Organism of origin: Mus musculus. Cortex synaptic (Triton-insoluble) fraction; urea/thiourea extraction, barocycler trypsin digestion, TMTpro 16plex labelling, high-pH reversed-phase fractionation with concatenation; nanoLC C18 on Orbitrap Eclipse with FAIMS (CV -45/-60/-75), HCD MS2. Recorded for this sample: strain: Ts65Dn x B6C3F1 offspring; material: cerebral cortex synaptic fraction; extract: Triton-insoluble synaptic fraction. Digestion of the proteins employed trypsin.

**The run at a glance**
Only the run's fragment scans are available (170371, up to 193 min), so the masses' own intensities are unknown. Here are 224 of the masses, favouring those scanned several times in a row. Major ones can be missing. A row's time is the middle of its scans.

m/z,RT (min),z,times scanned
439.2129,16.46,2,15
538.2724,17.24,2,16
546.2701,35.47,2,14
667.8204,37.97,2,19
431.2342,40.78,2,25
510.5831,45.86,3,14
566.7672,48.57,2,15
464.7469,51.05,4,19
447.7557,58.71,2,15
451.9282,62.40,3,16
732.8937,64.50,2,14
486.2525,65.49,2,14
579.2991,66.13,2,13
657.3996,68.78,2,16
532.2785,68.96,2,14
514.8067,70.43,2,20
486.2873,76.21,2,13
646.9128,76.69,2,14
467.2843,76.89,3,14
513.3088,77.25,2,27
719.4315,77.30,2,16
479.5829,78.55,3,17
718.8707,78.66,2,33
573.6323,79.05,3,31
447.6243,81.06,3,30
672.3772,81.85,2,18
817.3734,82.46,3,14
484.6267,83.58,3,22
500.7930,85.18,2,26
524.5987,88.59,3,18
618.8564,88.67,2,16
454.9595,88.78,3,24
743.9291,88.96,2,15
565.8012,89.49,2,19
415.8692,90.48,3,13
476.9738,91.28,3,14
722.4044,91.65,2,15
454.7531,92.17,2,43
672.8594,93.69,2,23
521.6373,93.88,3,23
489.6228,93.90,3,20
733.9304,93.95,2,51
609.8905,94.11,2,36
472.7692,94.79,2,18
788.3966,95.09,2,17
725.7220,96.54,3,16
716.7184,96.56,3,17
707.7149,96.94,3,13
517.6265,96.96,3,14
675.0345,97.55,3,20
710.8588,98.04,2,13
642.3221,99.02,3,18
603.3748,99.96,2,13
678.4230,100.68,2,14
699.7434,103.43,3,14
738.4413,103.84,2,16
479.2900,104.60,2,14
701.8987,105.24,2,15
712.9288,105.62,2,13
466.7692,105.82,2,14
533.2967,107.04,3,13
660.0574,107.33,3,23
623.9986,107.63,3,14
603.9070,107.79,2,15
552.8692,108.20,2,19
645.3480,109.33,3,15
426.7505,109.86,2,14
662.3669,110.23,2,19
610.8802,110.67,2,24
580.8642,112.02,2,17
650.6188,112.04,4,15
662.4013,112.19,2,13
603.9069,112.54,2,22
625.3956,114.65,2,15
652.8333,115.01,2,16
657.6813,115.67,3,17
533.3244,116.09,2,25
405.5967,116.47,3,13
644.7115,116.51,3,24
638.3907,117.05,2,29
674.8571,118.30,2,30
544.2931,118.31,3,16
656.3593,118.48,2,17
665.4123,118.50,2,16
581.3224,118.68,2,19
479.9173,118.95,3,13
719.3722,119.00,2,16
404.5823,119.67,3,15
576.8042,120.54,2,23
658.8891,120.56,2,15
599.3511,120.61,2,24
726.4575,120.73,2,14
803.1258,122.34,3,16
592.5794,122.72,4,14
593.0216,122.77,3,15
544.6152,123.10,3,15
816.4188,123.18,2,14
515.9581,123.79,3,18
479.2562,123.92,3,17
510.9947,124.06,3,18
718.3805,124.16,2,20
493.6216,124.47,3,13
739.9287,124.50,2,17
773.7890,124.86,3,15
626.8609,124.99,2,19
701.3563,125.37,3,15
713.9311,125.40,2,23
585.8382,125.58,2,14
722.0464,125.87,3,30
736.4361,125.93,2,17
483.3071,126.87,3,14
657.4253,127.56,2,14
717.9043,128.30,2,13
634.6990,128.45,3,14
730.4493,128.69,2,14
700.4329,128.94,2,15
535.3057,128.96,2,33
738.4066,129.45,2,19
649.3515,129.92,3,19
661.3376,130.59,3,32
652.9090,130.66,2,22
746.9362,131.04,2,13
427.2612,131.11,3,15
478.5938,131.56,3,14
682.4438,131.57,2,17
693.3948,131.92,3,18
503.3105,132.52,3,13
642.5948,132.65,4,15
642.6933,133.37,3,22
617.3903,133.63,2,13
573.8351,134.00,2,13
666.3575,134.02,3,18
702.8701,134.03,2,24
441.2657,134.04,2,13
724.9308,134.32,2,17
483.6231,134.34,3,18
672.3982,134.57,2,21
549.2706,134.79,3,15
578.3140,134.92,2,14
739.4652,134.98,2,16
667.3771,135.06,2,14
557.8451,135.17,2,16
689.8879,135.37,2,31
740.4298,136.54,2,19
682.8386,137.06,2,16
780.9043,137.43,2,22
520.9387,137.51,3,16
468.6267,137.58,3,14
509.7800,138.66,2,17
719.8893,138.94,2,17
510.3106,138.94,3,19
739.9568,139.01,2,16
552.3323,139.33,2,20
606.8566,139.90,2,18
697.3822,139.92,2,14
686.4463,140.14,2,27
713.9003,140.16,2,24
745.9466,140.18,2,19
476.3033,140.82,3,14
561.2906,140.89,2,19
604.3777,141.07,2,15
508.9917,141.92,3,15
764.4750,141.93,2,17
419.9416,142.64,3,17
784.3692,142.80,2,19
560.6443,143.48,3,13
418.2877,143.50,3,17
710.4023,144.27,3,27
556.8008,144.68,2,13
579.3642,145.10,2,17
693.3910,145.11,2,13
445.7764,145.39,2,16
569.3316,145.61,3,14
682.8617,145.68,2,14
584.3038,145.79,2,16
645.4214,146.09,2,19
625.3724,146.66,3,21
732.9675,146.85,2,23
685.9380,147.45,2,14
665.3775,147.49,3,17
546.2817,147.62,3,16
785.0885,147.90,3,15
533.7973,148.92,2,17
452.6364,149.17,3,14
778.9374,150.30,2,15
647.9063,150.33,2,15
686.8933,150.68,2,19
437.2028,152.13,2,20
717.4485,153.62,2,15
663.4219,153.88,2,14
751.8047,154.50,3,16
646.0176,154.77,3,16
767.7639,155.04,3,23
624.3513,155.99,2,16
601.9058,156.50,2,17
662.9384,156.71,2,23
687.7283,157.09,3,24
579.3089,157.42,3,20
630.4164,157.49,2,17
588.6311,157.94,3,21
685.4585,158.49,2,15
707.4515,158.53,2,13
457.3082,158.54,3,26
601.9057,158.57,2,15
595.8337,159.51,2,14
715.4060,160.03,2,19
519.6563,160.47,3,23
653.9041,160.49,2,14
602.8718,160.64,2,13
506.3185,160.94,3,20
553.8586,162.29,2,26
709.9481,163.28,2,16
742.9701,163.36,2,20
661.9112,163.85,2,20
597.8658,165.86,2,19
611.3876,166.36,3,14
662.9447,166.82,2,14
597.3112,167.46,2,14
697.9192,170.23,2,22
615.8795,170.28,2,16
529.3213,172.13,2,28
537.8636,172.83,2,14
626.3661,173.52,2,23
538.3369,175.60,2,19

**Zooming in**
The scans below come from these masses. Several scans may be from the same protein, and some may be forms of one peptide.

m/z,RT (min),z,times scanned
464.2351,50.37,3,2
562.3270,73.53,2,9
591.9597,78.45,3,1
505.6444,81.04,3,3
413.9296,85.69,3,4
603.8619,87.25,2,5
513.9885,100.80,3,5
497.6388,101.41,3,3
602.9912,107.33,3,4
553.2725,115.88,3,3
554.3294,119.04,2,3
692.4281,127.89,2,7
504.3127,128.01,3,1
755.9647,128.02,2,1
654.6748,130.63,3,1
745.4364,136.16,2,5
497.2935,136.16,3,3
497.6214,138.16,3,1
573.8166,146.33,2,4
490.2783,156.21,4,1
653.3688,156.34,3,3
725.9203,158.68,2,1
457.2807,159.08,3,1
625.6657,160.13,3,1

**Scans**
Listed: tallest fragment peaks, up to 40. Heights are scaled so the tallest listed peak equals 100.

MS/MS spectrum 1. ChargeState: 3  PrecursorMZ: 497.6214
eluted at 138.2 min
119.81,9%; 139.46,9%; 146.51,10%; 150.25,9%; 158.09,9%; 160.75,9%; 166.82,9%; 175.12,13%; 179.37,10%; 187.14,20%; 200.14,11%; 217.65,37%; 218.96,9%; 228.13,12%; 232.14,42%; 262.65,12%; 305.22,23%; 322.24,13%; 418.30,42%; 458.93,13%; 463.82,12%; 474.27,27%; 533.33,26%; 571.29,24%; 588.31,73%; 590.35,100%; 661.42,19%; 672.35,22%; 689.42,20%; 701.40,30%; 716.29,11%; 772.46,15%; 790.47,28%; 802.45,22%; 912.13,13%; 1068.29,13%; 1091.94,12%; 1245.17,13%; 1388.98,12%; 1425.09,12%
Fragment matches: 175.12 = y1 +R, 232.14 = y2 +G, 474.27 = y4 +LE, 588.31 = y5 +N, 701.40 = y6 +L, 802.45 = y7 +T, 418.30 = b1 +[TMTpro]-L, 533.33 = b2 +N[Deamidated], 590.35 = b3 +G, 689.42 = b4 +V, 790.47 = b5 +T, 158.09 = y1-NH3, 571.29 = y5-NH3, 772.46 = b5-H2O, 661.42 = a4, 200.14 = internal LN-CO, 228.13 = internal LN, 305.22 = whole tag
Rank 1: [TMTpro]-LN[Deamidated]GVTLNLEGR (99%)

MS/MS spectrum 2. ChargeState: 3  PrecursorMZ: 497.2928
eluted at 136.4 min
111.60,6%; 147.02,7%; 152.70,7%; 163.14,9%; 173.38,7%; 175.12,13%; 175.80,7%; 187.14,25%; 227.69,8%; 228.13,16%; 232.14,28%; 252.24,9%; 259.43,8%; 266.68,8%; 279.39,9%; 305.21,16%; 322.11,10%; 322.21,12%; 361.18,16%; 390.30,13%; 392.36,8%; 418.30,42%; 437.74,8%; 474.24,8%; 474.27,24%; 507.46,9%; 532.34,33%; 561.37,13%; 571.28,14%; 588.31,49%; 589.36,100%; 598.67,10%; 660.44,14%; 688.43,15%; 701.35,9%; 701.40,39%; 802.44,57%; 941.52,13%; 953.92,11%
Relative to scan 1, this peptide measures about 0.99 Da lighter. The peaks in common include that scan's b1, y1, y2, y4, y5, y6 and y7. Moved by the same mass: scan 1's b2 to 532.34, b3 to 589.36, b4 to 688.43.
Fragment matches: 175.12 = y1 +R, 232.14 = y2 +G, 361.18 = y3 +E, 474.27 = y4 +L, 588.31 = y5 +N, 701.40 = y6 +L, 802.44 = y7 +T, 418.30 = b1 +[TMTpro]-L, 532.34 = b2 +N, 589.36 = b3 +G, 688.43 = b4 +V, 571.28 = y5-NH3, 390.30 = a1, 561.37 = a3, 660.44 = a4, 228.13 = internal LN, 305.21 = whole tag
Rank 1: [TMTpro]-LNGVTLNLEGR (99%)

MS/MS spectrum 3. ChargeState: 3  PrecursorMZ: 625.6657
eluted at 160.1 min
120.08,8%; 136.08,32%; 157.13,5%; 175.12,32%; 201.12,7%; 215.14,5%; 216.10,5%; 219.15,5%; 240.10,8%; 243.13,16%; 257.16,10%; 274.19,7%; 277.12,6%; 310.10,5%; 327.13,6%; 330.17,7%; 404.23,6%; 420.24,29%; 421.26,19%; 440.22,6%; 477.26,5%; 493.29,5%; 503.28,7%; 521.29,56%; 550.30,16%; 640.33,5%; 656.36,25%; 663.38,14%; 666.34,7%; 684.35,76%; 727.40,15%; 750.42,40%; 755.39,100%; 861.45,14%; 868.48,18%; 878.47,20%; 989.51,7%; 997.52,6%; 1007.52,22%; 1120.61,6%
Fragment matches: 175.12 = y1 +R, 274.19 = y2 +V, 421.26 = y3 +F, 550.30 = y4 +E, 663.38 = y5 +L, 750.42 = y6 +S, 878.47 = y7 +Q, 1007.52 = y8 +E, 1120.61 = y9 +L, 420.24 = b1 +[TMTpro]-D, 521.29 = b2 +T, 684.35 = b3 +Y, 755.39 = b4 +A, 868.48 = b5 +L, 997.52 = b6 +E, 257.16 = y2-NH3, 404.23 = y3-NH3, 861.45 = y7-NH3, 989.51 = y8-H2O, 503.28 = b2-H2O, 666.34 = b3-H2O, 493.29 = a2, 656.36 = a3, 727.40 = a4, 201.12 = internal SL, 215.14 = internal LE-CO, 216.10 = internal QS, 243.13 = internal LE, 277.12 = internal EF, 330.17 = internal SLE, 120.08 = imm F, 136.08 = imm Y
Rank 1: [TMTpro]-DTYALEQSLEFVR (99%)

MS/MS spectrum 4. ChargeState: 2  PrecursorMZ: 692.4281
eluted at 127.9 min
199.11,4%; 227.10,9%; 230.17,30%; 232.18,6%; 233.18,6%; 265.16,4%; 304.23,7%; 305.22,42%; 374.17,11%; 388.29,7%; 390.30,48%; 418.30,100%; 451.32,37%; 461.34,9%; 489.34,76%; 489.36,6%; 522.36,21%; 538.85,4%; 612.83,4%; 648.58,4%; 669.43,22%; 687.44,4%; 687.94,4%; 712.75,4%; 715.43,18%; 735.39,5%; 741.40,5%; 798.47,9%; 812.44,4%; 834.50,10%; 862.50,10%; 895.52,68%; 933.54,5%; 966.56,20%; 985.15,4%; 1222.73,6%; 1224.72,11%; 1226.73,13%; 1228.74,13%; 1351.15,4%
Fragment matches: 451.32 = y1 +K[TMTpro], 522.36 = y2 +A, 669.43 = y3 +F, 798.47 = y4 +E, 895.52 = y5 +P, 966.56 = y6 +A, 418.30 = b1 +[TMTpro]-L, 489.34 = b2 +A, 715.43 = b4 +PE, 862.50 = b5 +F, 933.54 = b6 +A, 390.30 = a1, 461.34 = a2, 687.44 = a4, 199.11 = internal PE-CO, 227.10 = internal PE, 374.17 = internal PEF, 305.22 = whole tag
Rank 1: [TMTpro]-LAPEFAK[TMTpro] (99%)

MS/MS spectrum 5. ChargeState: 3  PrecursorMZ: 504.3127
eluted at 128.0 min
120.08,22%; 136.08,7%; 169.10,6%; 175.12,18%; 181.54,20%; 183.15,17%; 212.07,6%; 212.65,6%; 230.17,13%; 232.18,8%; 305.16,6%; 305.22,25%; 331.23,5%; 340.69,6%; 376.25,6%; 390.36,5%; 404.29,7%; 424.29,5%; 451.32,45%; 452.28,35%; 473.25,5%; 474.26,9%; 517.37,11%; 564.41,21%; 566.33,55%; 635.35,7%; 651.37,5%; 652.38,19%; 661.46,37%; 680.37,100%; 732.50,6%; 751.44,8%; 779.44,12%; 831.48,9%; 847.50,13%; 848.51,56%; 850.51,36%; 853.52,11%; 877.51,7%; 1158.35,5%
Fragment matches: 451.32 = y1 +K[TMTpro], 564.41 = y2 +L, 661.46 = y3 +P, 331.23 = y3++, 732.50 = y4 +A, 452.28 = b1 +[TMTpro]-F, 566.33 = b2 +N, 680.37 = b3 +N, 779.44 = b4 +V, 424.29 = a1, 652.38 = a3, 751.44 = a4, 169.10 = internal AP, 120.08 = imm F, 305.22 = whole tag
Rank 1: [TMTpro]-FNNVAPLK[TMTpro] (99%)

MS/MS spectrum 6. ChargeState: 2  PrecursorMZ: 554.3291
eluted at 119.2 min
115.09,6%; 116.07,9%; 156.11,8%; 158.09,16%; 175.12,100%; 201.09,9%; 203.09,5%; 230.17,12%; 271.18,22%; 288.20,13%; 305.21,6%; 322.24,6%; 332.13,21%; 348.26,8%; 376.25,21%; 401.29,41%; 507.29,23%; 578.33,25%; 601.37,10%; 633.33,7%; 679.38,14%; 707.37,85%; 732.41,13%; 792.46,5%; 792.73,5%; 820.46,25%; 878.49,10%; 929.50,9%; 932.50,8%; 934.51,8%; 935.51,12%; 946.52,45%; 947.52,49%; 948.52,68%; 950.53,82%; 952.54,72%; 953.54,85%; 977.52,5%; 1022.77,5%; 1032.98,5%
Fragment matches: 175.12 = y1 +R, 288.20 = y2 +L, 401.29 = y3 +I, 601.37 = y5 +AE, 732.41 = y6 +M, 376.25 = b1 +[TMTpro]-A, 507.29 = b2 +M, 578.33 = b3 +A, 707.37 = b4 +E, 820.46 = b5 +I, 158.09 = y1-NH3, 271.18 = y2-NH3, 348.26 = a1, 679.38 = a4, 792.46 = a5, 201.09 = internal AE, 203.09 = internal MA, 332.13 = internal MAE, 305.21 = whole tag
Rank 1: [TMTpro]-AMAEILR (99%)

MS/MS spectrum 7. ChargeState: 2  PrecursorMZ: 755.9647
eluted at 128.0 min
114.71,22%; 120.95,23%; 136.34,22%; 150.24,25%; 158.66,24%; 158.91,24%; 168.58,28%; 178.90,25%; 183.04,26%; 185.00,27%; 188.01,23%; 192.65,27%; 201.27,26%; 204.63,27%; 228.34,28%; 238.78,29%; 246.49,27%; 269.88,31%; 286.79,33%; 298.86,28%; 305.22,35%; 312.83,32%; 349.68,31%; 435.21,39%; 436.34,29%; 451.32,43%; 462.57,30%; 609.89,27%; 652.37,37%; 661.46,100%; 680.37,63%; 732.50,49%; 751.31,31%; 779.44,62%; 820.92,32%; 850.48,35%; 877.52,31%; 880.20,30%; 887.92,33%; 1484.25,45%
Same neutral mass as scan 5, in a different charge state and at about the same time. The peaks in common include scan 5's b3, b4, y1, y3 and y4.
Fragment matches: 451.32 = y1 +K[TMTpro], 661.46 = y3 +PL, 732.50 = y4 +A, 680.37 = b3 +[TMTpro]-FNN, 779.44 = b4 +V, 850.48 = b5 +A, 652.37 = a3, 305.22 = whole tag
Rank 1: [TMTpro]-FNNVAPLK[TMTpro] (95%)

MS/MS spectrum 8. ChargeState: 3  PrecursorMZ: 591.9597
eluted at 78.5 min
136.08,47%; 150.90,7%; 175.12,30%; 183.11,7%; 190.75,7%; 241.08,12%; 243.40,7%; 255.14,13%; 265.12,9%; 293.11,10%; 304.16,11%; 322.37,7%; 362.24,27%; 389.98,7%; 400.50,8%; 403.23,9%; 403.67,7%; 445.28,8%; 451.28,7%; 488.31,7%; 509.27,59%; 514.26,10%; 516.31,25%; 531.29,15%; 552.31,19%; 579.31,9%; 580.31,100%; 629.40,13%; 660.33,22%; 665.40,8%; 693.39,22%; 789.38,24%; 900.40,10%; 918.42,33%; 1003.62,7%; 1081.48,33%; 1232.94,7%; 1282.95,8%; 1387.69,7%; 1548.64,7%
Fragment matches: 175.12 = y1 +R, 304.16 = y2 +E, 403.23 = y3 +V, 531.29 = y4 +Q, 660.33 = y5 +E, 789.38 = y6 +E, 918.42 = y7 +E, 1081.48 = y8 +Y, 362.24 = b1 +[TMTpro]-G, 509.27 = b2 +M[Oxidation], 580.31 = b3 +A, 693.39 = b4 +L, 514.26 = y4-NH3, 900.40 = y7-H2O, 445.28 = b2-CH4SO, 516.31 = b3-CH4SO, 629.40 = b4-CH4SO, 552.31 = a3, 665.40 = a4, 265.12 = internal YE-CO, 293.11 = internal YE, 136.08 = imm Y
Rank 1: [TMTpro]-GM[Oxidation]ALYEEEQVER (99%)

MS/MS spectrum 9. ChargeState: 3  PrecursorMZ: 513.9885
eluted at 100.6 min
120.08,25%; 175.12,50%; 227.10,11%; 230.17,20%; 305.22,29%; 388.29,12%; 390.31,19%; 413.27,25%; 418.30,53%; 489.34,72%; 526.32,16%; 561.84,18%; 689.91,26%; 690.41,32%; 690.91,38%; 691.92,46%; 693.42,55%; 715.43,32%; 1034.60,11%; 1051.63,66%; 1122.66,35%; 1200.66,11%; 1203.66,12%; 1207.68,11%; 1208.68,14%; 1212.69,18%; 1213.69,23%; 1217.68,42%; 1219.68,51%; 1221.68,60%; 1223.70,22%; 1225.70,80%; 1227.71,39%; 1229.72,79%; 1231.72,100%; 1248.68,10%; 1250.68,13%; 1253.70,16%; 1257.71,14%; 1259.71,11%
Compared with scan 4, this peptide measures about 156.10 Da heavier. Recurring here: that scan's b1, b2 and b4. Shifted by that mass: scan 4's y5 to 1051.63 (y6 here), y6 to 1122.66 (y7 here).
Fragment matches: 175.12 = y1 +R, 413.27 = y4++ +FAK[TMTpro], 1051.63 = y6 +PE, 526.32 = y6++, 1122.66 = y7 +A, 561.84 = y7++, 418.30 = b1 +[TMTpro]-L, 489.34 = b2 +A, 715.43 = b4 +PE, 1034.60 = y6-NH3, 390.31 = a1, 120.08 = imm F, 305.22 = whole tag
Rank 1: [TMTpro]-LAPEFAK[TMTpro]R (99%)

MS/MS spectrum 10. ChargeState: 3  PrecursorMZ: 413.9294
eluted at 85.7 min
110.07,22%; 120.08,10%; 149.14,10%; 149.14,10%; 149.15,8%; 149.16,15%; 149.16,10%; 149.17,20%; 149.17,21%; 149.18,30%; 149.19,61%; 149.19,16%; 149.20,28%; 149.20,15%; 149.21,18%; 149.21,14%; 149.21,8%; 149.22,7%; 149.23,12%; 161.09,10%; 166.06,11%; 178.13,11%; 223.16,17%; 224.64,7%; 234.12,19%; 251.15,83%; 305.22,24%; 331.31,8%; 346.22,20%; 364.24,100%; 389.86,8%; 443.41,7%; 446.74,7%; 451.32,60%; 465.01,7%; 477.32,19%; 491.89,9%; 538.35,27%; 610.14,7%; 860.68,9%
Fragment matches: 451.32 = y1 +K[TMTpro], 538.35 = y2 +S, 251.15 = b2 +LH, 364.24 = b3 +L, 477.32 = b4 +L, 346.22 = b3-H2O, 223.16 = a2, 110.07 = imm H, 305.22 = whole tag
Rank 1: LHLLPGASK[TMTpro] (99%)

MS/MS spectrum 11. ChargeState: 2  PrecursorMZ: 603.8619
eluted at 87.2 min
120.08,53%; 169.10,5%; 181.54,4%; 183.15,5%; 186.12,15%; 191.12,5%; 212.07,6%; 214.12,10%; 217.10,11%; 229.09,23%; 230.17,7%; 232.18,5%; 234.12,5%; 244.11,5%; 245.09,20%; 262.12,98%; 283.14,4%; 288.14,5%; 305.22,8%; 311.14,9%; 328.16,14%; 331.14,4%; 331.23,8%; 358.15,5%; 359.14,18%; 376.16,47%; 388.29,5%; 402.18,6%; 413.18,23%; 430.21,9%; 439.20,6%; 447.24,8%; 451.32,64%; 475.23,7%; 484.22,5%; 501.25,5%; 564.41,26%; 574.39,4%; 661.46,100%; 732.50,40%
Against scan 7, the neutral mass is about 304.21 Da lighter. Shared peaks include scan 7's y1, y3 and y4. Shifted by that mass: that scan's b3 to 376.16, b4 to 475.23.
Fragment matches: 451.32 = y1 +K[TMTpro], 564.41 = y2 +L, 661.46 = y3 +P, 732.50 = y4 +A, 262.12 = b2 +FN, 376.16 = b3 +N, 475.23 = b4 +V, 244.11 = b2-H2O, 245.09 = b2-NH3, 358.15 = b3-H2O, 359.14 = b3-NH3, 234.12 = a2, 447.24 = a4, 169.10 = internal AP, 186.12 = internal NV-CO, 214.12 = internal NV, 229.09 = internal NN, 328.16 = internal NNV, 120.08 = imm F, 305.22 = whole tag
Rank 1: FNNVAPLK[TMTpro] (99%)

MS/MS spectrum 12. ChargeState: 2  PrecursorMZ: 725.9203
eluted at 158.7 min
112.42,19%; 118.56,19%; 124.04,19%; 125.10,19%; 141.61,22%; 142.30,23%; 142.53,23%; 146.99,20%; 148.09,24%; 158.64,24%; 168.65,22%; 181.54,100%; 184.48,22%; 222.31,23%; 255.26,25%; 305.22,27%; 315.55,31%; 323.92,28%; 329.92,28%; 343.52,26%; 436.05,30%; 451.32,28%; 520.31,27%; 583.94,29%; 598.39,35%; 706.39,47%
Fragment matches: 451.32 = y1 +K[TMTpro], 598.39 = y2 +F, 520.31 = b3 +[TMTpro]-SGA, 706.39 = b4 +W, 305.22 = whole tag
Rank 1: [TMTpro]-SGAWFFK[TMTpro] (99%)

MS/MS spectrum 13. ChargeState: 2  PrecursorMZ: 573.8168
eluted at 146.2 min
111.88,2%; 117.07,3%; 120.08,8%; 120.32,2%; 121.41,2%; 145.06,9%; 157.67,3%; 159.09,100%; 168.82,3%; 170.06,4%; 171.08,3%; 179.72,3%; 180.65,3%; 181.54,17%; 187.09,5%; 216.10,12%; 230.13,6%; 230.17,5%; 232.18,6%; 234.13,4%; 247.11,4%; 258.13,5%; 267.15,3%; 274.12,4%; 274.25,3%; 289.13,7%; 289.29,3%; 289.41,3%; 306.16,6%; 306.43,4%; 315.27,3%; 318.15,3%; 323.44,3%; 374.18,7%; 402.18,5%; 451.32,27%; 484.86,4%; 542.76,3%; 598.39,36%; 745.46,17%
Compared with scan 12, the neutral mass is about 304.21 Da lighter. Shared peaks include scan 12's y1 and y2. Moved by the same mass: scan 12's b3 to 216.10, b4 to 402.18.
Fragment matches: 451.32 = y1 +K[TMTpro], 598.39 = y2 +F, 745.46 = y3 +F, 145.06 = b2 +SG, 216.10 = b3 +A, 402.18 = b4 +W, 117.07 = a2, 374.18 = a4, 230.13 = internal AW-CO, 258.13 = internal AW, 120.08 = imm F, 159.09 = imm W
Rank 1: SGAWFFK[TMTpro] (95%)

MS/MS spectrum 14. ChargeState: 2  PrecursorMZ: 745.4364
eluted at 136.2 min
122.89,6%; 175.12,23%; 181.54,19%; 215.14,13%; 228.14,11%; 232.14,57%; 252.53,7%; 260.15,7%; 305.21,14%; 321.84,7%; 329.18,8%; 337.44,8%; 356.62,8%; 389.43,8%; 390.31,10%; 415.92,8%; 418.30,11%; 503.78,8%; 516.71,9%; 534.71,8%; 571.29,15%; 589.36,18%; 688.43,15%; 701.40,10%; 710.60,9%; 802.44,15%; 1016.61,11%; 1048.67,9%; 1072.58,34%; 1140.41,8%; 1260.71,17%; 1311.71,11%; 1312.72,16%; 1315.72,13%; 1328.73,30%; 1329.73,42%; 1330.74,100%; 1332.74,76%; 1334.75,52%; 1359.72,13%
The same neutral mass as scan 2, at another charge and at about the same time. Shared peaks include scan 2's b1, b3, b4, y1, y2, y6 and y7.
Fragment matches: 175.12 = y1 +R, 232.14 = y2 +G, 701.40 = y6, 802.44 = y7 +T, 1072.58 = y10 +NGV, 418.30 = b1 +[TMTpro]-L, 589.36 = b3 +NG, 688.43 = b4 +V, 1016.61 = b7 +TLN, 571.29 = y5-NH3, 390.31 = a1, 329.18 = internal TLN, 305.21 = whole tag
Rank 1: [TMTpro]-LNGVTLNLEGR (99%)

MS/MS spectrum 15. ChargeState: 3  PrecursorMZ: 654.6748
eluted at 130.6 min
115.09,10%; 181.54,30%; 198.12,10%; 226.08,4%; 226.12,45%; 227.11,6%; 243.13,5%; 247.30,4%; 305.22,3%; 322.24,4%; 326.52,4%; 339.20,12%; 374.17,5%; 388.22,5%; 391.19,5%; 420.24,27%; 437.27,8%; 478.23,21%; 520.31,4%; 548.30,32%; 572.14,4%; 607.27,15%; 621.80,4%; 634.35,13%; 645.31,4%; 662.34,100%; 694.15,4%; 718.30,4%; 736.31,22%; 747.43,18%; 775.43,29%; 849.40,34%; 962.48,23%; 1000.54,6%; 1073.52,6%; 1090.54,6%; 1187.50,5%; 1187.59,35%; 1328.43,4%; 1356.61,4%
Fragment matches: 391.19 = y3 +RSE, 478.23 = y4 +S, 607.27 = y5 +E, 736.31 = y6 +E, 849.40 = y7 +L, 962.48 = y8 +I, 1090.54 = y9 +Q, 1187.59 = y10 +P, 420.24 = b1 +[TMTpro]-D, 548.30 = b2 +Q, 662.34 = b3 +N, 775.43 = b4 +L, 1000.54 = b6 +PQ, 374.17 = y3-NH3, 718.30 = y6-H2O, 1073.52 = y9-NH3, 645.31 = b3-NH3, 520.31 = a2, 634.35 = a3, 747.43 = a4, 198.12 = internal PQ-CO, 226.12 = internal PQ, 243.13 = internal LE, 339.20 = internal LPQ, 305.22 = whole tag
Rank 1: [TMTpro]-DQNLPQILEESRSE (99%)

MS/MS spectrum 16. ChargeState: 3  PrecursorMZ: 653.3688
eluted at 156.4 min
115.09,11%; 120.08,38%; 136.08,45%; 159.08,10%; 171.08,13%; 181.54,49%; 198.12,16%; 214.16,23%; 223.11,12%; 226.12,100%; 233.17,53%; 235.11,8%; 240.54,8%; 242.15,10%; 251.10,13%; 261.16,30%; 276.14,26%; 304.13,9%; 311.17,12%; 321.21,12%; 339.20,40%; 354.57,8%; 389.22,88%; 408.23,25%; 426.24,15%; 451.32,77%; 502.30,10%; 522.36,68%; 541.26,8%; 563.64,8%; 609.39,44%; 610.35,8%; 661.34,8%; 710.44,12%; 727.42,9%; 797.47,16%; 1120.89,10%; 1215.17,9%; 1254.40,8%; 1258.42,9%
Fragment matches: 451.32 = y1 +K[TMTpro], 522.36 = y2 +A, 609.39 = y3 +S, 710.44 = y4 +T, 797.47 = y5 +S, 261.16 = b2 +LF, 389.22 = b3 +Q, 502.30 = b4 +I, 727.42 = b6 +PQ, 233.17 = a2, 159.08 = internal AS, 198.12 = internal PQ-CO, 214.16 = internal QI-CO, 223.11 = internal SY-CO, 226.12 = internal PQ, 235.11 = internal YA, 242.15 = internal QI, 251.10 = internal SY, 276.14 = internal FQ, 339.20 = internal QIP, 426.24 = internal PQIS, 120.08 = imm F, 136.08 = imm Y
Rank 1: LFQIPQISYASTSAK[TMTpro] (99%)

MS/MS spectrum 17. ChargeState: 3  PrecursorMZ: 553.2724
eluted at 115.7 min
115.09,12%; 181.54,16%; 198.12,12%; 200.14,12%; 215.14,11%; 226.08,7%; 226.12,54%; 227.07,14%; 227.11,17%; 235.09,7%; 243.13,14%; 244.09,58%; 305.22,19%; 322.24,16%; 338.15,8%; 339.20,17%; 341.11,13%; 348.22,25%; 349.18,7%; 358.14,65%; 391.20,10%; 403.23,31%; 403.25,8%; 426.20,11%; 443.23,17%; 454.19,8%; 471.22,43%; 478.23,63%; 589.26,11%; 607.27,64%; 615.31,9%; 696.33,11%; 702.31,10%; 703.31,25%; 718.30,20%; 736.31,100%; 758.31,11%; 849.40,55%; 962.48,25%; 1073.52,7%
Against scan 15, this peptide measures about 304.21 Da lighter. Shared peaks include scan 15's y3, y4, y5, y6, y7 and y8. Shifted by that mass: scan 15's b2 to 244.09, b3 to 358.14, b4 to 471.22, b6 to 696.33.
Fragment matches: 235.09 = y2 +SE, 391.20 = y3 +R, 478.23 = y4 +S, 607.27 = y5 +E, 736.31 = y6 +E, 849.40 = y7 +L, 962.48 = y8 +I, 244.09 = b2 +DQ, 358.14 = b3 +N, 471.22 = b4 +L, 696.33 = b6 +PQ, 589.26 = y5-H2O, 718.30 = y6-H2O, 1073.52 = y9-NH3, 226.08 = b2-H2O, 227.07 = b2-NH3, 341.11 = b3-NH3, 454.19 = b4-NH3, 443.23 = a4, 198.12 = internal PQ-CO, 215.14 = internal LE-CO, 226.12 = internal PQ, 243.13 = internal LE, 339.20 = internal LPQ
Rank 1: DQNLPQILEESRSE (99%)

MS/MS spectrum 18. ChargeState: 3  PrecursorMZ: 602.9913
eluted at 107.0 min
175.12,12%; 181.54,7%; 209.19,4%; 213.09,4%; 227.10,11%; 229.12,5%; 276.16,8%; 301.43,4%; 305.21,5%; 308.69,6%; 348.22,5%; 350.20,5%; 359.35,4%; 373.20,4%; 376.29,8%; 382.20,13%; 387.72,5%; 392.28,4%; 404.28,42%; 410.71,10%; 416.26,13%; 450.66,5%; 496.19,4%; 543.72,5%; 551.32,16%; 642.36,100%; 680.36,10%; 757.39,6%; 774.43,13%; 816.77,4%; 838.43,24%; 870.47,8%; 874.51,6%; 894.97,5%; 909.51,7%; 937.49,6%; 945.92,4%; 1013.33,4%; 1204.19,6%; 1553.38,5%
Fragment matches: 175.12 = y1 +R, 416.26 = y3 +IQ, 642.36 = y5 +PE, 757.39 = y6 +D, 870.47 = y7 +I, 404.28 = b1 +[TMTpro]-V, 551.32 = b2 +M[Oxidation], 680.36 = b3 +E, 838.43 = b5 +TG, 937.49 = b6 +V, 774.43 = b5-CH4SO, 376.29 = a1, 909.51 = a6, 213.09 = internal DP, 227.10 = internal PE, 229.12 = internal ID, 305.21 = whole tag
Rank 1: [TMTpro]-VM[Oxidation]ETGVIDPEIQR (99%)

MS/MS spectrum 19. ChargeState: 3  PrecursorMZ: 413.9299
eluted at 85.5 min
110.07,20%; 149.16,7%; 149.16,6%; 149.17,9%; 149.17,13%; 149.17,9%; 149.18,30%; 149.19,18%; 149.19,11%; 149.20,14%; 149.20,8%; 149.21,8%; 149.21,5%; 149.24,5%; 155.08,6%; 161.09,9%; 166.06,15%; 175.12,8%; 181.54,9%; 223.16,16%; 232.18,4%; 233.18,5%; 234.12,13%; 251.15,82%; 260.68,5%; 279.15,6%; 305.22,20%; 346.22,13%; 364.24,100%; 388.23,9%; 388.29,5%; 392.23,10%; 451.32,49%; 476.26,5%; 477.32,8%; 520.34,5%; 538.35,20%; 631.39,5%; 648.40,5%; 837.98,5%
Same precursor as scan 10 and at about the same time. The peaks in common include scan 10's b2, b3, b4, y1 and y2.
Fragment matches: 451.32 = y1 +K[TMTpro], 538.35 = y2 +S, 251.15 = b2 +LH, 364.24 = b3 +L, 477.32 = b4 +L, 631.39 = b6 +PG, 520.34 = y2-H2O, 260.68 = y2-H2O++, 648.40 = y4-H2O, 346.22 = b3-H2O, 223.16 = a2, 155.08 = internal PG, 110.07 = imm H, 305.22 = whole tag
Rank 1: LHLLPGASK[TMTpro] (99%)

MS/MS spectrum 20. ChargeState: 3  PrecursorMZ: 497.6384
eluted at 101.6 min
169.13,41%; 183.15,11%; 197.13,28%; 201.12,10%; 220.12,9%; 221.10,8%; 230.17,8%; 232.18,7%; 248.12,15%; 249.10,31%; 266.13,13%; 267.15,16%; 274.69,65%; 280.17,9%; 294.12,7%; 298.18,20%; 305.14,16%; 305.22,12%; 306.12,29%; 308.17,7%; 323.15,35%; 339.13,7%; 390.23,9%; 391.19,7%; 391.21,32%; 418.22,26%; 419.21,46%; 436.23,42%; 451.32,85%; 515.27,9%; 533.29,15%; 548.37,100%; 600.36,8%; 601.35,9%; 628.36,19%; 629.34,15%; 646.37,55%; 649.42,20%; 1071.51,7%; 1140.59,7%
Fragment matches: 451.32 = y1 +K[TMTpro], 548.37 = y2 +P, 274.69 = y2++, 649.42 = y3 +T, 266.13 = b2 +QH, 323.15 = b3 +G, 436.23 = b4 +I, 533.29 = b5 +P, 267.15 = b5++, 646.37 = b6 +I, 248.12 = b2-H2O, 249.10 = b2-NH3, 305.14 = b3-H2O, 306.12 = b3-NH3, 418.22 = b4-H2O, 419.21 = b4-NH3, 515.27 = b5-H2O, 628.36 = b6-H2O, 629.34 = b6-NH3, 169.13 = internal PV-CO, 197.13 = internal PV, 201.12 = internal VT, 280.17 = internal PVT-H2O, 298.18 = internal PVT, 308.17 = internal HGI, 305.22 = whole tag
Rank 1: QHGIPIPVTPK[TMTpro] (99%)

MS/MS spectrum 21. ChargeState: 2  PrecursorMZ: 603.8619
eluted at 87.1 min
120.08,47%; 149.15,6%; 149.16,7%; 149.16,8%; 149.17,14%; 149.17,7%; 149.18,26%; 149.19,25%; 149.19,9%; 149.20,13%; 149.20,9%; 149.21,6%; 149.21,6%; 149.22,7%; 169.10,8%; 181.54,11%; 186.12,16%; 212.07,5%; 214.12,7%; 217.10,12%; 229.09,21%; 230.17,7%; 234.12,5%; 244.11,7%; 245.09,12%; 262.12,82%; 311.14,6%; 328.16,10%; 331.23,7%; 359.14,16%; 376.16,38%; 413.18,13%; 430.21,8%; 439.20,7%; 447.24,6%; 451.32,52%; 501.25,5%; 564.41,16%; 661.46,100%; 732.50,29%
The same precursor as scan 11 and at about the same time. Recurring here: that scan's b2, b3, y1, y2, y3 and y4.
Fragment matches: 451.32 = y1 +K[TMTpro], 564.41 = y2 +L, 661.46 = y3 +P, 732.50 = y4 +A, 262.12 = b2 +FN, 376.16 = b3 +N, 244.11 = b2-H2O, 245.09 = b2-NH3, 359.14 = b3-NH3, 234.12 = a2, 169.10 = internal AP, 186.12 = internal NV-CO, 214.12 = internal NV, 229.09 = internal NN, 328.16 = internal NNV, 120.08 = imm F
Rank 1: FNNVAPLK[TMTpro] (99%)

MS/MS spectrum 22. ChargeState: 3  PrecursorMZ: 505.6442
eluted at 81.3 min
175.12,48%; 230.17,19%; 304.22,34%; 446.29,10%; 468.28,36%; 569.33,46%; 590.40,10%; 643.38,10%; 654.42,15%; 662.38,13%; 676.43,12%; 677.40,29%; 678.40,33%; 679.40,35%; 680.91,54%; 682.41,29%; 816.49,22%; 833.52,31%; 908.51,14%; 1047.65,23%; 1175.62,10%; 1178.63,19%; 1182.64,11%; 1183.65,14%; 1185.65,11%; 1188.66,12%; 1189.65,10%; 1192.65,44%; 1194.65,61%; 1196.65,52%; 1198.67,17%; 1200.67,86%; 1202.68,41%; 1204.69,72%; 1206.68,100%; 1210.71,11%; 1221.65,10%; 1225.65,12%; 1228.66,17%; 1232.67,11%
Fragment matches: 175.12 = y1 +R, 304.22 = y2++ +K[TMTpro], 833.52 = y4 +PE, 1047.65 = y6 +TL, 468.28 = b1 +[TMTpro]-Y, 569.33 = b2 +T, 682.41 = b3 +L, 908.51 = b5 +PE, 590.40 = y2-NH3, 816.49 = y4-NH3, 654.42 = a3
Rank 1: [TMTpro]-YTLPEK[TMTpro]R (98%)

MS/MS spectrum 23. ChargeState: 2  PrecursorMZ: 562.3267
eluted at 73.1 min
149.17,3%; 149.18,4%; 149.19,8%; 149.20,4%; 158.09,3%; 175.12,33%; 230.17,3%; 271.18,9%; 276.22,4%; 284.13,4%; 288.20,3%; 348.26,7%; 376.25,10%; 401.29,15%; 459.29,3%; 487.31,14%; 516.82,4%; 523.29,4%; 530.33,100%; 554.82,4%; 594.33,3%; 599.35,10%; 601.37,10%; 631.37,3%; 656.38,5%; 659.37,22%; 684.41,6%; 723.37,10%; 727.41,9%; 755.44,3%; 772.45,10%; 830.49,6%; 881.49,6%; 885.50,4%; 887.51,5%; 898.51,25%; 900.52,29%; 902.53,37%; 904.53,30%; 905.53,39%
Compared with scan 6, this peptide measures about 16.00 Da heavier. Shared peaks include that scan's b1, y1, y2, y3 and y5. Moved by the same mass: that scan's b2 to 523.29, b3 to 594.33, b4 to 723.37.
Fragment matches: 175.12 = y1 +R, 288.20 = y2 +L, 401.29 = y3 +I, 530.33 = y4 +E, 601.37 = y5 +A, 376.25 = b1 +[TMTpro]-A, 523.29 = b2 +M[Oxidation], 594.33 = b3 +A, 723.37 = b4 +E, 158.09 = y1-NH3, 271.18 = y2-NH3, 684.41 = y6-CH4SO, 459.29 = b2-CH4SO, 659.37 = b4-CH4SO, 772.45 = b5-CH4SO, 348.26 = a1
Rank 1: [TMTpro]-AM[Oxidation]AEILR (99%)

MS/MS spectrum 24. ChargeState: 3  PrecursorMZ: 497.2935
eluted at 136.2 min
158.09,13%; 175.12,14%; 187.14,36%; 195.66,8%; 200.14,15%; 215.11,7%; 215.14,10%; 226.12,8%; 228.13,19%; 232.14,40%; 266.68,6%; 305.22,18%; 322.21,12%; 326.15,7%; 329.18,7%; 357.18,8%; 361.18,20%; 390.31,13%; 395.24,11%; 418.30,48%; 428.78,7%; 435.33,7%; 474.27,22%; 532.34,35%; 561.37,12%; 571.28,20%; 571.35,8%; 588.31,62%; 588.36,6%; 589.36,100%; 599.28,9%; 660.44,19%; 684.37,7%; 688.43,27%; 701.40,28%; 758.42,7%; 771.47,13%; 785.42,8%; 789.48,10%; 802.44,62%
Same neutral mass as scan 14, at another charge and at about the same time. The peaks in common include scan 14's b1, b3, b4, y1, y2, y6 and y7.
Fragment matches: 175.12 = y1 +R, 232.14 = y2 +G, 361.18 = y3 +E, 474.27 = y4 +L, 588.31 = y5 +N, 701.40 = y6 +L, 802.44 = y7 +T, 418.30 = b1 +[TMTpro]-L, 532.34 = b2 +N, 589.36 = b3 +G, 688.43 = b4 +V, 789.48 = b5 +T, 158.09 = y1-NH3, 215.11 = y2-NH3, 571.28 = y5-NH3, 684.37 = y6-NH3, 785.42 = y7-NH3, 571.35 = b3-H2O, 771.47 = b5-H2O, 390.31 = a1, 561.37 = a3, 660.44 = a4, 187.14 = internal TL-CO, 200.14 = internal LN-CO, 215.14 = internal TL, 228.13 = internal LN, 329.18 = internal TLN, 357.18 = internal NLE, 305.22 = whole tag
Rank 1: [TMTpro]-LNGVTLNLEGR (99%)

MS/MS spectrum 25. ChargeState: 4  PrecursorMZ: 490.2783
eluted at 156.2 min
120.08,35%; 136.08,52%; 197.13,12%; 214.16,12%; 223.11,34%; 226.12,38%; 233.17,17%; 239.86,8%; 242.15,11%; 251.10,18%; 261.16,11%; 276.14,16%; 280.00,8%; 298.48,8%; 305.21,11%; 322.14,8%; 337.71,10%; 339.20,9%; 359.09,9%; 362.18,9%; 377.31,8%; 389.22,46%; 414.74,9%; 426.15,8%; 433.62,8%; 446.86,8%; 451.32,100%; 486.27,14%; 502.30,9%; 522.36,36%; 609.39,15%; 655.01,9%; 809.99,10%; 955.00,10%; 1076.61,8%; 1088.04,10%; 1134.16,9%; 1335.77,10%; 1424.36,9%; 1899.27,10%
Same neutral mass as scan 16, in a different charge state and at about the same time. The peaks in common include that scan's b2, b3, b4, y1, y2 and y3.
Fragment matches: 451.32 = y1 +K[TMTpro], 522.36 = y2 +A, 609.39 = y3 +S, 261.16 = b2 +LF, 389.22 = b3 +Q, 502.30 = b4 +I, 233.17 = a2, 214.16 = internal QI-CO, 223.11 = internal SY-CO, 226.12 = internal PQ, 242.15 = internal QI, 251.10 = internal SY, 276.14 = internal FQ, 322.14 = internal SYA, 339.20 = internal QIP, 486.27 = internal FQIP, 120.08 = imm F, 136.08 = imm Y, 305.21 = whole tag
Rank 1: LFQIPQISYASTSAK[TMTpro] (90%)

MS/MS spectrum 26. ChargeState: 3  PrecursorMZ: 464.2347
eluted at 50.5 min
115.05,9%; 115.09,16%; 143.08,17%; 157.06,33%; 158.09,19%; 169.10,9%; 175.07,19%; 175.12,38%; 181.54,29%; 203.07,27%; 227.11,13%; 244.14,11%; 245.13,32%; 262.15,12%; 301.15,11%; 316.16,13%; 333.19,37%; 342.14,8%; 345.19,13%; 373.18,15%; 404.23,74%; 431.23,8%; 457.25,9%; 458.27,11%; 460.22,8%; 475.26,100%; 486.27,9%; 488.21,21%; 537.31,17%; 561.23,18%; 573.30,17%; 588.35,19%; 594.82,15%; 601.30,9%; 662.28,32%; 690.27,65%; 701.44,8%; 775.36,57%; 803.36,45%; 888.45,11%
Fragment matches: 175.12 = y1 +R, 262.15 = y2 +S, 333.19 = y3 +A, 404.23 = y4 +A, 475.26 = y5 +A, 588.35 = y6 +I, 701.44 = y7 +L, 537.31 = y10++ +SRE, 594.82 = y11++ +D, 203.07 = b2 +SD, 561.23 = b5 +DSR, 690.27 = b6 +E, 803.36 = b7 +L, 158.09 = y1-NH3, 244.14 = y2-H2O, 245.13 = y2-NH3, 316.16 = y3-NH3, 457.25 = y5-H2O, 175.07 = a2, 662.28 = a6, 775.36 = a7, 115.09 = internal AA-CO, 143.08 = internal AA, 301.15 = internal AAAS, 373.18 = internal SRE, 486.27 = internal SREL, 488.21 = internal DSRE
Rank 1: SDDSRELIAAASR (99%)

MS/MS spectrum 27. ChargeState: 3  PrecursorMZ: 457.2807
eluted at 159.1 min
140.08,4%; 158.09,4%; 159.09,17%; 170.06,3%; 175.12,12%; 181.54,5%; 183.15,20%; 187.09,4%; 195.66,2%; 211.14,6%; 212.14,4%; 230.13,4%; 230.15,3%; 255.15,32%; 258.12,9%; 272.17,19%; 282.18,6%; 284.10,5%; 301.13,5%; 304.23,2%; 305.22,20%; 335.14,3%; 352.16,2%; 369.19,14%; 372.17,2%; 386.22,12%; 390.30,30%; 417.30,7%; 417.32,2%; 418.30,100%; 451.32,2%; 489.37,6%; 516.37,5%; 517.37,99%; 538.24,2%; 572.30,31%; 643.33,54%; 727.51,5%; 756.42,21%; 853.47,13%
Fragment matches: 175.12 = y1 +R, 272.17 = y2 +P, 386.22 = y3 +N, 572.30 = y4 +W, 643.33 = y5 +A, 756.42 = y6 +L, 853.47 = y7 +P, 418.30 = b1 +[TMTpro]-I, 517.37 = b2 +V, 727.51 = b4 +PL, 158.09 = y1-NH3, 255.15 = y2-NH3, 369.19 = y3-NH3, 390.30 = a1, 489.37 = a2, 183.15 = internal PL-CO, 211.14 = internal PL, 230.13 = internal AW-CO, 258.12 = internal AW, 282.18 = internal PLA, 301.13 = internal WN, 372.17 = internal AWN, 159.09 = imm W, 305.22 = whole tag
Rank 1: [TMTpro]-IVPLAWNPR (99%)

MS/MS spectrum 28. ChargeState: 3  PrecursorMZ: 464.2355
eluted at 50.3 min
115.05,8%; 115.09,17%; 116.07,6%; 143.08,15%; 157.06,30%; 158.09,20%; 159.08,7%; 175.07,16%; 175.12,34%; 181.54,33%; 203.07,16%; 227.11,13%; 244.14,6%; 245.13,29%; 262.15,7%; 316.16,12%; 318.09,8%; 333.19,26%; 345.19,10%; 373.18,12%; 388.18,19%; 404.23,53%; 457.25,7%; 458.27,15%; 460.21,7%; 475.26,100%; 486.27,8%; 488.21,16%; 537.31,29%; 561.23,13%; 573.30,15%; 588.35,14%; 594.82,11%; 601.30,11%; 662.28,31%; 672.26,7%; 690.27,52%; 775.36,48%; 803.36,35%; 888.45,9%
The same precursor as scan 26 and at about the same time. The peaks in common include scan 26's y1, y2, y3, y4, y5, y6, y10++ and y11++.
Fragment matches: 175.12 = y1 +R, 262.15 = y2 +S, 333.19 = y3 +A, 404.23 = y4 +A, 475.26 = y5 +A, 588.35 = y6 +I, 537.31 = y10++, 594.82 = y11++ +D, 203.07 = b2 +SD, 318.09 = b3 +D, 561.23 = b5 +SR, 690.27 = b6 +E, 803.36 = b7 +L, 158.09 = y1-NH3, 244.14 = y2-H2O, 245.13 = y2-NH3, 316.16 = y3-NH3, 457.25 = y5-H2O, 672.26 = b6-H2O, 175.07 = a2, 662.28 = a6, 775.36 = a7, 115.09 = internal AA-CO, 143.08 = internal AA, 159.08 = internal AS, 373.18 = internal SRE, 486.27 = internal SREL, 488.21 = internal DSRE
Rank 1: SDDSRELIAAASR (99%)

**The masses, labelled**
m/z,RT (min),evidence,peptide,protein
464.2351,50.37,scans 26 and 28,SDDSRELIAAASR,Grm3
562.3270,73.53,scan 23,[TMTpro]-AM[Oxidation]AEILR,Grm3 (or a close relative)
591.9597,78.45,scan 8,[TMTpro]-GM[Oxidation]ALYEEEQVER,Rph3a
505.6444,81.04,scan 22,[TMTpro]-YTLPEK[TMTpro]R,Grm3
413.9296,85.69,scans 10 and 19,LHLLPGASK[TMTpro],Rph3a (or a close relative)
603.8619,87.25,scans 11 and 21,FNNVAPLK[TMTpro],Cntnap1
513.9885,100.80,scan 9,[TMTpro]-LAPEFAK[TMTpro]R,Prdx6
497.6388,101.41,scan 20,QHGIPIPVTPK[TMTpro],Ass1
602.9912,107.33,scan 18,[TMTpro]-VM[Oxidation]ETGVIDPEIQR,Cntnap1
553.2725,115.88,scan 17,DQNLPQILEESRSE,Cntnap1
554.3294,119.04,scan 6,[TMTpro]-AMAEILR,Grm3 (or a close relative)
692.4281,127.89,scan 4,[TMTpro]-LAPEFAK[TMTpro],Prdx6
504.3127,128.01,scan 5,[TMTpro]-FNNVAPLK[TMTpro],Cntnap1
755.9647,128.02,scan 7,[TMTpro]-FNNVAPLK[TMTpro],Cntnap1
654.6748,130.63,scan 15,[TMTpro]-DQNLPQILEESRSE,Cntnap1
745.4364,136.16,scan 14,[TMTpro]-LNGVTLNLEGR,Cntnap1
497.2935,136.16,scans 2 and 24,[TMTpro]-LNGVTLNLEGR,Cntnap1
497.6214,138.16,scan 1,[TMTpro]-LN[Deamidated]GVTLNLEGR,Cntnap1
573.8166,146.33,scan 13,SGAWFFK[TMTpro],Rph3a
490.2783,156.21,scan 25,LFQIPQISYASTSAK[TMTpro],Grm3 (or a close relative)
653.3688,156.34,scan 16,LFQIPQISYASTSAK[TMTpro],Grm3 (or a close relative)
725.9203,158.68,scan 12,[TMTpro]-SGAWFFK[TMTpro],Rph3a
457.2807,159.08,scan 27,[TMTpro]-IVPLAWNPR,Cntnap1
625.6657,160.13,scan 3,[TMTpro]-DTYALEQSLEFVR,Grm3

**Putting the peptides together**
- Scans 1, 2, 5, 7, 11, 14, 15, 17, 18, 21, 24 and 27: 5 peptides of Contactin-associated protein 1 (Cntnap1, O54991). These scans cover residues 149-157, 937-947, 1189-1201, 1216-1223 and 1372-1385 of its 1385 residues.
- Scans 3, 6, 16, 22, 23, 25, 26 and 28: 5 peptides of Metabotropic glutamate receptor 3 (Grm3, Q9QYS2). These scans cover residues 102-114, 163-177, 200-206, 278-290 and 717-723 of its 879 residues. 2 of the peptides could also come from a close relative.
- Scans 4 and 9: 2 peptides of Peroxiredoxin-6 (Prdx6, O08709). These scans cover residues 57-64 of its 224 residues.
- Scans 8, 10, 12, 13 and 19: 3 peptides of Rabphilin-3A (Rph3a, P47708). These scans cover residues 150-156, 421-429 and 520-531 of its 681 residues. 1 of the peptides could also come from a close relative.